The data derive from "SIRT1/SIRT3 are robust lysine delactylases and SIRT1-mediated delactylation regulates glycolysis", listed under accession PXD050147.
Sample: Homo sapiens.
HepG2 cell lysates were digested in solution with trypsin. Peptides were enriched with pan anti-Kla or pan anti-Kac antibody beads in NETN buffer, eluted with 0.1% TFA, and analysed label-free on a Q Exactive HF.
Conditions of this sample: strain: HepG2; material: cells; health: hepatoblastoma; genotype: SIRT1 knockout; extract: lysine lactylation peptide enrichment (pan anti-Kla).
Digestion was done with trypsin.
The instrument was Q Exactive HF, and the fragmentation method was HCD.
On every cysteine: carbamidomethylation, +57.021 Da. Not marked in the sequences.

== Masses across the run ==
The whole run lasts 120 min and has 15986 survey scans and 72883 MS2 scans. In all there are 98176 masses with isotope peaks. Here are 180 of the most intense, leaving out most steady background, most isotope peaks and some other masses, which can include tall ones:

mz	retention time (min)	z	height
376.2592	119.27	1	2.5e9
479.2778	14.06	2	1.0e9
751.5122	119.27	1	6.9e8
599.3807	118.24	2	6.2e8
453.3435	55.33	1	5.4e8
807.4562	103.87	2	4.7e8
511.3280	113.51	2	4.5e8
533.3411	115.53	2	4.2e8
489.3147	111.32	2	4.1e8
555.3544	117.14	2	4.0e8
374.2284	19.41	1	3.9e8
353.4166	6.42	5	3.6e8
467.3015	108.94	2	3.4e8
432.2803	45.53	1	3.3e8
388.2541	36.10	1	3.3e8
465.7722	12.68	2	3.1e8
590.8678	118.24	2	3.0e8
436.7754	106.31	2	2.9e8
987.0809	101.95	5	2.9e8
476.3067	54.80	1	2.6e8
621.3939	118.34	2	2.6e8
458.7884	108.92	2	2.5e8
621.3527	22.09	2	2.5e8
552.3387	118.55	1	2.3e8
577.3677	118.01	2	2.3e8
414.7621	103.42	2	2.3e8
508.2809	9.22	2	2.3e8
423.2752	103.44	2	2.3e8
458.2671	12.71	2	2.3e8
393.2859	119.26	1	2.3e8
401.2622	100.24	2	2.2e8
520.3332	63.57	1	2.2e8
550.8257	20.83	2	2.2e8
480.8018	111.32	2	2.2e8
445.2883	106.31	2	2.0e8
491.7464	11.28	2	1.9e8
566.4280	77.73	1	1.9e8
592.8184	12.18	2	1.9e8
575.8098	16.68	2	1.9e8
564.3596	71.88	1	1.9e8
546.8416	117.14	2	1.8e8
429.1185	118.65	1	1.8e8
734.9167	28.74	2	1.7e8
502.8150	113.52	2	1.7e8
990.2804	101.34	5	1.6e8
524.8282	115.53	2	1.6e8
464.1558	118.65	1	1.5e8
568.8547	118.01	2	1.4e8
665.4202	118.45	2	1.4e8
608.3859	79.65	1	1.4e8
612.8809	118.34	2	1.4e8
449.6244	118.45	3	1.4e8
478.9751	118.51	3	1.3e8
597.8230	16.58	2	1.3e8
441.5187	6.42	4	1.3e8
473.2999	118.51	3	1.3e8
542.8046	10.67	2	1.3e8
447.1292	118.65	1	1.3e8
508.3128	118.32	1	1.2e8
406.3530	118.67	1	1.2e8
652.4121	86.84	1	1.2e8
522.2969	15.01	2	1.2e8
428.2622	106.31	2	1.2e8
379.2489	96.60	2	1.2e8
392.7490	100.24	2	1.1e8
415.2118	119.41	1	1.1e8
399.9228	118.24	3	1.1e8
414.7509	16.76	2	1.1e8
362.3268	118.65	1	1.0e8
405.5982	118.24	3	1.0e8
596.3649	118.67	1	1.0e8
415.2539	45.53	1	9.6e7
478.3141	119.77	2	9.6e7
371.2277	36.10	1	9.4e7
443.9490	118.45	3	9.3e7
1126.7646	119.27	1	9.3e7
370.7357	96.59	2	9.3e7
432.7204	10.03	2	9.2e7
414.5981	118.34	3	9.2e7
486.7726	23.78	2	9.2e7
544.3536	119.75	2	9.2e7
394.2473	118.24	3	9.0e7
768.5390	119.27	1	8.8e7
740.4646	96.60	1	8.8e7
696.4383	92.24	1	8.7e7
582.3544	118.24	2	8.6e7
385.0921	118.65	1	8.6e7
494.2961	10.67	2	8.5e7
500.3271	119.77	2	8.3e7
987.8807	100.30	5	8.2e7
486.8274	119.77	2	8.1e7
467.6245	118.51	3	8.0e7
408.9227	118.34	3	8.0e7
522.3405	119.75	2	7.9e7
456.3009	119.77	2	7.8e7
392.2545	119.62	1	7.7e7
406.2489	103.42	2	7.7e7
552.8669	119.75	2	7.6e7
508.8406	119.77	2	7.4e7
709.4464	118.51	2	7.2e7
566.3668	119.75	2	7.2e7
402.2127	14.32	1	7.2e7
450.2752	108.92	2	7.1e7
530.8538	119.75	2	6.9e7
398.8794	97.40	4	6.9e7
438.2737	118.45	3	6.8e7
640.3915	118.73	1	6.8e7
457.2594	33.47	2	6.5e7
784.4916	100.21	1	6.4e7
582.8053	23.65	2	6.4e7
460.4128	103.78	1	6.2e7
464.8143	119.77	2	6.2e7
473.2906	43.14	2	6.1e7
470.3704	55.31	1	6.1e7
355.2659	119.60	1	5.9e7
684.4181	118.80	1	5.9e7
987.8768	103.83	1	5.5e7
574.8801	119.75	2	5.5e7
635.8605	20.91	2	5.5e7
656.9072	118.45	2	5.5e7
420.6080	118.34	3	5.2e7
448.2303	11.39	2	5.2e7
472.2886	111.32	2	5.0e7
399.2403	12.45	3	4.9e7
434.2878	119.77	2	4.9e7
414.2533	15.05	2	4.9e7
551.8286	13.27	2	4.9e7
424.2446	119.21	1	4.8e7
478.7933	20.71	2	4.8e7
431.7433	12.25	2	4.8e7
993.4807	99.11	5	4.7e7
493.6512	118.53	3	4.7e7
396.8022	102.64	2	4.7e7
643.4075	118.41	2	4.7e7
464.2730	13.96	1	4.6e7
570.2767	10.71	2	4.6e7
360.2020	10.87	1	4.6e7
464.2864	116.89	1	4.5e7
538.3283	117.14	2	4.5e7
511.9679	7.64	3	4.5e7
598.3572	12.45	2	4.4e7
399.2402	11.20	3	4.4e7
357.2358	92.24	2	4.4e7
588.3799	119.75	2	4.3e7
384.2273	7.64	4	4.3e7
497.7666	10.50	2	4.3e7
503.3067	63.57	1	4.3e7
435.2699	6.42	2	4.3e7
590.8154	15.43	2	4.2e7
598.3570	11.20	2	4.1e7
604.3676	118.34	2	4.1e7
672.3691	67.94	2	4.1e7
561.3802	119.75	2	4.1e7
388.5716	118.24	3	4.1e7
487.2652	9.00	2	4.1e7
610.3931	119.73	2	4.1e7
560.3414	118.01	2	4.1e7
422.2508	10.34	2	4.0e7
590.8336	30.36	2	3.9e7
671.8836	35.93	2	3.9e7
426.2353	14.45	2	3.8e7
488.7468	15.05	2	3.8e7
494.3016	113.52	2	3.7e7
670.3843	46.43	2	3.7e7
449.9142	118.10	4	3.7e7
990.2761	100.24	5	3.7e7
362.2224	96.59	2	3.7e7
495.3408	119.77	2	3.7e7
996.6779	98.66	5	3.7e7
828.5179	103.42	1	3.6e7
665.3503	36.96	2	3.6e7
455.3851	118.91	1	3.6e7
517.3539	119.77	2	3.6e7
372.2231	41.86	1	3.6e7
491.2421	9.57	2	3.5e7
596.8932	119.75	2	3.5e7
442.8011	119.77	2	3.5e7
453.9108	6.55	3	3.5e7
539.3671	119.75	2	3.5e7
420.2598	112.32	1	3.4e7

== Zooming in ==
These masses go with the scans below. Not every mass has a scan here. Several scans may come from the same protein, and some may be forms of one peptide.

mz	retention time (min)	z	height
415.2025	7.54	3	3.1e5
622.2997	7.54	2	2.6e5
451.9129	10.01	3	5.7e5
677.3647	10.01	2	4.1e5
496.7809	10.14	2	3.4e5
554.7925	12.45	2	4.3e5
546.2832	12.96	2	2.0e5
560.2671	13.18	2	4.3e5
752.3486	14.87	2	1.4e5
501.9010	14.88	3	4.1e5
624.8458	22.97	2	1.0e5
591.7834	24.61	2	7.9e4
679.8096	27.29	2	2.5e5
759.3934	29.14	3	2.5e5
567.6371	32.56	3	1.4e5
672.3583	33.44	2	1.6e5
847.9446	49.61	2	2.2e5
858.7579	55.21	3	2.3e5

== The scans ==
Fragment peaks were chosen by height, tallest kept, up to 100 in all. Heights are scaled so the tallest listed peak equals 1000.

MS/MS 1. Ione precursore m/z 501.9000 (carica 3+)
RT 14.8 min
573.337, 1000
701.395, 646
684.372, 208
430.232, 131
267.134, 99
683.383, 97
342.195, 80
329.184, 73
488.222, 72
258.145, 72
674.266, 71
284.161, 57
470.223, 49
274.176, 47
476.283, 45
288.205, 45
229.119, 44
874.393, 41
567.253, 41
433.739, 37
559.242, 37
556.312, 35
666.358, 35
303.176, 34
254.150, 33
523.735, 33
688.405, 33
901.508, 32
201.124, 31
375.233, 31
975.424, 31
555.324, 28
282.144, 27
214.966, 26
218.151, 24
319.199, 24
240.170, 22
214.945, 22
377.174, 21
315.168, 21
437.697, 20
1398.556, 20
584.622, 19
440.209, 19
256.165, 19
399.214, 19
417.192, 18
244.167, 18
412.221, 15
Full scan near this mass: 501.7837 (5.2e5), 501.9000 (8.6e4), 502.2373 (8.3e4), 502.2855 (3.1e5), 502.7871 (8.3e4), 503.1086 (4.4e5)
Matched peaks:
y3: 399.214
y4: 559.242
y5: 674.266
y6: 874.393
y6^2: 437.697
y7: 975.424
y7^2: 488.222
y8^2: 523.735
y9^2: 567.253
b3-18: 282.144
b5-18: 440.209
Rank 1: EGLASATK(+72.02)DCSHR
Confidence in the match: tentative, 40%
Source protein: Ras-responsive element-binding protein 1 (RREB1, Q92766), if the peptide is right

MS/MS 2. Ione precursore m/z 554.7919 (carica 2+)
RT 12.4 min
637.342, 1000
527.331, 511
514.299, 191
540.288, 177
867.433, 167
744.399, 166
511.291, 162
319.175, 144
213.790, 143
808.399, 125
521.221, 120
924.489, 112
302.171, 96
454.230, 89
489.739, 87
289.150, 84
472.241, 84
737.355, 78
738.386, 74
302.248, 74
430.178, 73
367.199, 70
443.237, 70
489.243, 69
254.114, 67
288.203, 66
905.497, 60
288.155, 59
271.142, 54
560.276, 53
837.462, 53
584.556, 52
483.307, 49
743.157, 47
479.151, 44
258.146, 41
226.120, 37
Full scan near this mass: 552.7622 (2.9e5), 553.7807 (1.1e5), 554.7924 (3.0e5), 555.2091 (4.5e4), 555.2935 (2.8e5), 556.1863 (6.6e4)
Matched peaks:
y4: 443.237
y5: 540.288
y6: 637.342
y6^2: 319.175
y7: 837.462
y8: 924.489
b4: 472.241
b3-18: 254.114
b4-18: 454.230
Rank 1: SPSK(+72.02)PPGPNR
Confidence in the match: good, 90%
Source protein: Ras-responsive element-binding protein 1 (RREB1, Q92766)

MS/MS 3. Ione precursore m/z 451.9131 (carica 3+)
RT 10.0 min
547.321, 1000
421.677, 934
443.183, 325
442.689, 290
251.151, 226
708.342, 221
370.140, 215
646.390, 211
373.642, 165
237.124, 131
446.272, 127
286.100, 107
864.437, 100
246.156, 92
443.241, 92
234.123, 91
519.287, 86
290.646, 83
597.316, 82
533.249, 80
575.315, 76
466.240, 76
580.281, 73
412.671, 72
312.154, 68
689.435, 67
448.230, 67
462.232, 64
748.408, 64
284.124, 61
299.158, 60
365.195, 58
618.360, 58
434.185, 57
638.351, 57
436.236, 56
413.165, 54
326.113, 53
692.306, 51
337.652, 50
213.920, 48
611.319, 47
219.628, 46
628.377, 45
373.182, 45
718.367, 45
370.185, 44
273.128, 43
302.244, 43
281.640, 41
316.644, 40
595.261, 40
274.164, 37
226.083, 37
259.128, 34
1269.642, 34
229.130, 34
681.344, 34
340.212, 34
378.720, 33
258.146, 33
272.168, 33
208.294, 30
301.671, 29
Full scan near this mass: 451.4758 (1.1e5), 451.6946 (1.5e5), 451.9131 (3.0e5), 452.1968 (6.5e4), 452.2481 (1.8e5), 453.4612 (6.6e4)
Matched peaks:
y2: 246.156
y3: 446.272
y4: 547.321
y4^2: 274.164
y5: 646.390
b2: 251.151
b4: 365.195
b5: 466.240
b6: 580.281
b6^2: 290.646
b7: 708.342
y2-17: 229.130
y5-18: 628.377
y6-18^2: 378.720
y7-17^2: 436.236
b5-18: 448.230
b6-18^2: 281.640
Rank 1: IHGGTNQVTK(+72.02)AR
Confidence in the match: good, 90%
Source protein: Transcriptional-regulating factor 1 (TRERF1, Q96PN7)

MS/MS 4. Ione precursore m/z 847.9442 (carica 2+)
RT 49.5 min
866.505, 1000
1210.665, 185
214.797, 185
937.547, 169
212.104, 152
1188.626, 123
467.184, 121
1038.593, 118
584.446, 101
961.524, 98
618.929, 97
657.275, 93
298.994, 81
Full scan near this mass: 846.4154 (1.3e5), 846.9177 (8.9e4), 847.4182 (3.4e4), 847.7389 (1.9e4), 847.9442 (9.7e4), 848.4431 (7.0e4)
Matched peaks:
y7: 866.505
y8: 937.547
y9: 1038.593
y11: 1210.665
b7: 657.275
b5-18: 467.184
internal PN: 212.104
Rank 1: DPNSATATAPPSPLK(+72.02)R
Confidence in the match: speculative, 35%
Source protein: Ras-responsive element-binding protein 1 (RREB1, Q92766), if the peptide is right

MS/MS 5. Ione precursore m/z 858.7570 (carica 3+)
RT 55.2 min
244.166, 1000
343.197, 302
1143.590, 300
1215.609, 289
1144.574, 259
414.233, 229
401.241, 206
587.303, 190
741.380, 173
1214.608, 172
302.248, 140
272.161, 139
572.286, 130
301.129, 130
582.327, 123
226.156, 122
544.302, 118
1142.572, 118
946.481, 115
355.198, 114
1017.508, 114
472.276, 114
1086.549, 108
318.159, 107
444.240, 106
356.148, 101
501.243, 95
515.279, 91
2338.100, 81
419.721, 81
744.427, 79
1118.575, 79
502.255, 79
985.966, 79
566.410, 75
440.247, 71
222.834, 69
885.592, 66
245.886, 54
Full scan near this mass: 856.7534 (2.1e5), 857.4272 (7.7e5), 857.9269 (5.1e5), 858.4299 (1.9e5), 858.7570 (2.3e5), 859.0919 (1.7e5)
Matched peaks:
y2: 244.166
y6: 544.302
y8: 744.427
y10: 946.481
y11: 1017.508
y12: 1118.575
b3: 401.241
b4: 472.276
b5: 587.303
b7: 741.380
b8^2: 419.721
y2-18: 226.156
y22-17^2: 985.966
Rank 1: TK(+72.02)VADPGPASTGSNTTASDSLGGSVPK
Confidence in the match: speculative, 35%
Source protein: Ras-responsive element-binding protein 1 (RREB1, Q92766), if the peptide is right

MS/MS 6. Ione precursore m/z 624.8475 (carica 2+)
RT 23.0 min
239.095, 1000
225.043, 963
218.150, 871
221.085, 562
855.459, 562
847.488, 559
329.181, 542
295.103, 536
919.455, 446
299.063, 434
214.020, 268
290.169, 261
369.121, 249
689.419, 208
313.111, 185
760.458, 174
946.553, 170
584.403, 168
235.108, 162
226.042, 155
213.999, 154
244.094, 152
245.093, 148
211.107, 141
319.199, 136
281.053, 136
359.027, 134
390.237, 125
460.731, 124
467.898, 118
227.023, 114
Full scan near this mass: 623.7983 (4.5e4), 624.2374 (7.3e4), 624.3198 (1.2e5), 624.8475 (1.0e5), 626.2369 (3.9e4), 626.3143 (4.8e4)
Matched peaks:
y2: 218.150
y3: 319.199
y6: 689.419
y7: 760.458
y8: 847.488
y9: 946.553
internal AGK(+72.02): 329.181
Rank 1: SSQVSAGK(+72.02)ITAK
Confidence in the match: fair, 80%
Could also be: SSQVSAGKITAK(+72.02) - speculative, 5%
Source protein: Threonine aspartase 1 (TASP1, Q9H6P5)

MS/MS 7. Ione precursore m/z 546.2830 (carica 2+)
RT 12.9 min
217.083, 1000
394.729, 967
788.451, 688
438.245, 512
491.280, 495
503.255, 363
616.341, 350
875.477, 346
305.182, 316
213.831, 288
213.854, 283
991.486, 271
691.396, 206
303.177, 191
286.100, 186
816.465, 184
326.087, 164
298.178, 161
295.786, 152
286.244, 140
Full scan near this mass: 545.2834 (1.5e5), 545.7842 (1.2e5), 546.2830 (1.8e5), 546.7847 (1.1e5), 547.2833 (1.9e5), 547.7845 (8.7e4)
Matched peaks:
y3: 305.182
y5: 491.280
y6: 691.396
y7: 788.451
y7^2: 394.729
y8: 875.477
y8^2: 438.245
b2: 217.083
b3-18: 286.100
internal PK(+72.02): 298.178
Rank 1: TDSPK(+72.02)SVASK
Confidence in the match: good, 90%
Source protein: Ras-responsive element-binding protein 1 (RREB1, Q92766)

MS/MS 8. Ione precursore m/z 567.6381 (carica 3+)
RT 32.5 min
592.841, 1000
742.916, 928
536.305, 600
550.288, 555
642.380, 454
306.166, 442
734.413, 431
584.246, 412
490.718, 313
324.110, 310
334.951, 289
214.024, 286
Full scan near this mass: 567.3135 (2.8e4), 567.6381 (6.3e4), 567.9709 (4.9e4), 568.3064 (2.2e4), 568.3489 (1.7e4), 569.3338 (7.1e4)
Matched peaks:
y9^2: 536.305
y10^2: 592.841
y11^2: 642.380
y13^2: 742.916
y13-17^2: 734.413
Rank 1: SENSVIK(+72.02)AGVRPESR
Confidence in the match: speculative, 35%
Source protein: Homeobox protein Mohawk (MKX, Q8IYA7), if the peptide is right

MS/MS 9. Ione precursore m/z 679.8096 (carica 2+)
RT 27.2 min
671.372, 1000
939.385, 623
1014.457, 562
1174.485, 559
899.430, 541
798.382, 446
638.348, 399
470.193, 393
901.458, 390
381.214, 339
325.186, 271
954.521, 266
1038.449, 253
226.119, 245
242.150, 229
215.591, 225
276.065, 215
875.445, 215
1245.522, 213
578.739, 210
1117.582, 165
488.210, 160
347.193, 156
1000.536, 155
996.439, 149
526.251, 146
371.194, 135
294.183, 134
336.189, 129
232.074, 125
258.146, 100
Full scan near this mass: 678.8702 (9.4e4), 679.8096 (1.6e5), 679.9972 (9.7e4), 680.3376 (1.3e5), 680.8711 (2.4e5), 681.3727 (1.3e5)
Matched peaks:
y2: 294.183
y3: 381.214
y5: 638.348
y6: 798.382
y7: 899.430
y8: 1014.457
y9: 1174.485
y10: 1245.522
y8-18: 996.439
y9-18^2: 578.739
Rank 1: LACDTCGK(+72.02)SFK
Confidence in the match: good, 90%
Source protein: Ras-responsive element-binding protein 1 (RREB1, Q92766)

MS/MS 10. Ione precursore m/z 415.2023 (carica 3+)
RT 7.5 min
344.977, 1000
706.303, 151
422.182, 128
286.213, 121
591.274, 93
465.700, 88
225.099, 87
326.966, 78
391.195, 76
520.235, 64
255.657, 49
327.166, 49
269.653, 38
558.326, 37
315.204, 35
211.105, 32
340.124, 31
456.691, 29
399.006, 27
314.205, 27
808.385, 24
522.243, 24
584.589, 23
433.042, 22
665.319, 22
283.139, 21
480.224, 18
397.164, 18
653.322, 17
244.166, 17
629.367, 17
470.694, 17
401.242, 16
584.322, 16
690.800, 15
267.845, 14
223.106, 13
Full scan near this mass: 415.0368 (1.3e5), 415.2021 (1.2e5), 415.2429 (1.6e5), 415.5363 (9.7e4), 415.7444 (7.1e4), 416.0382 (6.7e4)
Matched peaks:
y3: 391.195
y4: 520.235
y5: 591.274
y6: 706.303
y7^2: 422.182
y8^2: 465.700
y9^2: 522.243
b2: 314.205
b3: 401.242
b4^2: 269.653
b5: 653.322
b5^2: 327.166
y8-18^2: 456.691
a2: 286.213
internal SHD: 340.124
Rank 1: K(+72.02)LSHDAESER
Confidence in the match: good, 90%
Source protein: Ras-responsive element-binding protein 1 (RREB1, Q92766)

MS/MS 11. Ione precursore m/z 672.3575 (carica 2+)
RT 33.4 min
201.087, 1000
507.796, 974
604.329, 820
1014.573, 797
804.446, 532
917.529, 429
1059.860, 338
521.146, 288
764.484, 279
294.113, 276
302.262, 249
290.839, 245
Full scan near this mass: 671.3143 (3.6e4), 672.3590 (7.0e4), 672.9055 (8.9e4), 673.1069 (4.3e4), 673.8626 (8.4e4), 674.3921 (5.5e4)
Matched peaks:
y5: 604.329
y6: 804.446
y7: 917.529
y8: 1014.573
y8^2: 507.796
b2: 201.087
Rank 1: AEEPLK(+72.02)TVQEK
Confidence in the match: good, 90%
Source protein: Transcriptional-regulating factor 1 (TRERF1, Q96PN7)

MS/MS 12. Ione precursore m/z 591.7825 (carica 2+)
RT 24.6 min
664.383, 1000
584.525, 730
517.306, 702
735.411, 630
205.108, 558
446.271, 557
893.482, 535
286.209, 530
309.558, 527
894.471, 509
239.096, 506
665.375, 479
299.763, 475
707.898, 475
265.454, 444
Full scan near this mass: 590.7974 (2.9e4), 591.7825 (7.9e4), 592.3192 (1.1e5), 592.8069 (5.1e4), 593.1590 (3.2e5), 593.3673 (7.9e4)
Matched peaks:
y3: 446.271
y4: 517.306
y6: 735.411
y8: 893.482
Rank 1: ECSAAFAAK(+72.02)R
Confidence in the match: good, 90%
Source protein: Ras-responsive element-binding protein 1 (RREB1, Q92766)

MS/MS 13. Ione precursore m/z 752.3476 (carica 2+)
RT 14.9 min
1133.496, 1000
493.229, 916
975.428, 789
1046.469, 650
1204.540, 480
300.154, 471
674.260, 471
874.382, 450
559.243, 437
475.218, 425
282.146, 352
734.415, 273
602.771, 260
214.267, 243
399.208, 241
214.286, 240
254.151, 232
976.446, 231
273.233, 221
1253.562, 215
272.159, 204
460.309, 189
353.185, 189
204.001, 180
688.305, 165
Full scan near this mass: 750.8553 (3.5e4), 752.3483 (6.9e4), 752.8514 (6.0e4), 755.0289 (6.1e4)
Matched peaks:
y3: 399.208
y4: 559.243
y5: 674.260
y6: 874.382
y7: 975.428
y8: 1046.469
y9: 1133.496
y10: 1204.540
y10^2: 602.771
b3: 300.154
b3-18: 282.146
b4-18: 353.185
a3: 272.159
Rank 1: EGLASATK(+72.02)DCSHR
Confidence in the match: good, 90%
Source protein: Ras-responsive element-binding protein 1 (RREB1, Q92766)

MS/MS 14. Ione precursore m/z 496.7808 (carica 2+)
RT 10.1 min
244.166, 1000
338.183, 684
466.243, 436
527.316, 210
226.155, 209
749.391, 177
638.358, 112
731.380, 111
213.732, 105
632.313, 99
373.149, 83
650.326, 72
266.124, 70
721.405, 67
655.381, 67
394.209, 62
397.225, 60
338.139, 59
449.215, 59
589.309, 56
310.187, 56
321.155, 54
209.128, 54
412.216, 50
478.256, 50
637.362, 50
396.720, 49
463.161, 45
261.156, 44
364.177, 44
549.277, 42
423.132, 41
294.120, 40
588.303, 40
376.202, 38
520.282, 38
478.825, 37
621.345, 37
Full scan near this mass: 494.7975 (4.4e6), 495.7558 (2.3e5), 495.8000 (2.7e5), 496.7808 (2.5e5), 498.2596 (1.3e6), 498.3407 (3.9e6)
Matched peaks:
y2: 244.166
y5: 527.316
y6: 655.381
y7^2: 396.720
b2: 338.183
b3: 466.243
b5: 650.326
b6: 749.391
y2-18: 226.155
y6-18: 637.362
y6-17: 638.358
b2-17: 321.155
b3-17: 449.215
b5-18: 632.313
b6-18: 731.380
a2: 310.187
a6: 721.405
internal HQ: 266.124
internal QPSV: 412.216
Rank 1: K(+72.02)HQPSVPK
Confidence in the match: good, 90%
Source protein: Transcriptional-regulating factor 1 (TRERF1, Q96PN7)

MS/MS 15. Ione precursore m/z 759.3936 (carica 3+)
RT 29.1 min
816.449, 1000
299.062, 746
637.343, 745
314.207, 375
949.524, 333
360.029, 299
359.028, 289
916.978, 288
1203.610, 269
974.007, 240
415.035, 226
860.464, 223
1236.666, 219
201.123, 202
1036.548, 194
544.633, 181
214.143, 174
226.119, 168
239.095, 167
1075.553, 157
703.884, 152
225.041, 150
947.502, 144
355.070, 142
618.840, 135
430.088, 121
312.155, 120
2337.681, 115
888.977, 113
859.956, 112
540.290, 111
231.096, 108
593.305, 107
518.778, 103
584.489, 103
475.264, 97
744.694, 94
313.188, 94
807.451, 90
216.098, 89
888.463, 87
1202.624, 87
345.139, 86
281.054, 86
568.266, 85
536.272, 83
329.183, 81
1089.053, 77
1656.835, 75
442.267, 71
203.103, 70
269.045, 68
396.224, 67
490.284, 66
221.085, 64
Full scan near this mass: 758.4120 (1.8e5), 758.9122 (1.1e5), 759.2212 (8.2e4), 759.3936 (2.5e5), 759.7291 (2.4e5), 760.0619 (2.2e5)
Matched peaks:
y5: 540.290
y6: 637.343
y9: 949.524
y9^2: 475.264
y10: 1036.548
y10^2: 518.778
y11: 1236.666
y11^2: 618.840
y13^2: 703.884
y15^2: 816.449
y16^2: 859.956
y17^2: 888.463
y18^2: 916.978
y19^2: 974.007
y21^2: 1089.053
b2: 201.123
y15-18^2: 807.451
b3-18: 312.155
internal TE-28: 203.103
internal PQ: 226.119
internal TE: 231.096
internal PSK: 313.188
internal IK(+72.02): 314.207
internal TEN: 345.139
internal PQGI: 396.224
y16^2+i: 860.464
Rank 1: VTENGGSPQGIK(+72.02)SPSKPPGPNR
Confidence in the match: good, 90%
Source protein: Ras-responsive element-binding protein 1 (RREB1, Q92766)

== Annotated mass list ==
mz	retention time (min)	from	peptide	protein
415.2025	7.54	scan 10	K(+72.02)LSHDAESER	RREB1
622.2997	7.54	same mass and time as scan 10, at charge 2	K(+72.02)LSHDAESER	RREB1
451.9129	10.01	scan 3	IHGGTNQVTK(+72.02)AR	TRERF1
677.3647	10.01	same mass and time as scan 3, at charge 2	IHGGTNQVTK(+72.02)AR	TRERF1
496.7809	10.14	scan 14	K(+72.02)HQPSVPK	TRERF1
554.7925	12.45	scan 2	SPSK(+72.02)PPGPNR	RREB1
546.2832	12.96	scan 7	TDSPK(+72.02)SVASK	RREB1
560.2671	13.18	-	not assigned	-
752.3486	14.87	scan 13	EGLASATK(+72.02)DCSHR	RREB1
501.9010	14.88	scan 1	EGLASATK(+72.02)DCSHR (only a guess)	RREB1, if the peptide is right
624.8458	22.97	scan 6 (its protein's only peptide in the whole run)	SSQVSAGK(+72.02)ITAK (site uncertain)	TASP1 (rests on one peptide)
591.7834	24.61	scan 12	ECSAAFAAK(+72.02)R	RREB1
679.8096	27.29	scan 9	LACDTCGK(+72.02)SFK	RREB1
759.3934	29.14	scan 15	VTENGGSPQGIK(+72.02)SPSKPPGPNR	RREB1
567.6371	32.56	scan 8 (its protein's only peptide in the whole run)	SENSVIK(+72.02)AGVRPESR (only a guess)	MKX, if the peptide is right (rests on one peptide)
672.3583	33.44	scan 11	AEEPLK(+72.02)TVQEK	TRERF1
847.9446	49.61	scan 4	DPNSATATAPPSPLK(+72.02)R (only a guess)	RREB1, if the peptide is right
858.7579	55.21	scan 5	TK(+72.02)VADPGPASTGSNTTASDSLGGSVPK (only a guess)	RREB1, if the peptide is right

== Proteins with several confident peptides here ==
- Scans 2, 7, 9, 10, 12, 13 and 15: 7 peptides of Ras-responsive element-binding protein 1 (RREB1, Q92766). These scans cover residues 30-51, 173-182, 794-803, 1393-1403, 1497-1506 and 1620-1632 of its 1687 residues. Scans 1, 4 and 5 may belong here too.
- Scans 3, 11 and 14: 3 peptides of Transcriptional-regulating factor 1 (TRERF1, Q96PN7). These scans cover residues 633-651 and 1036-1047 of its 1200 residues.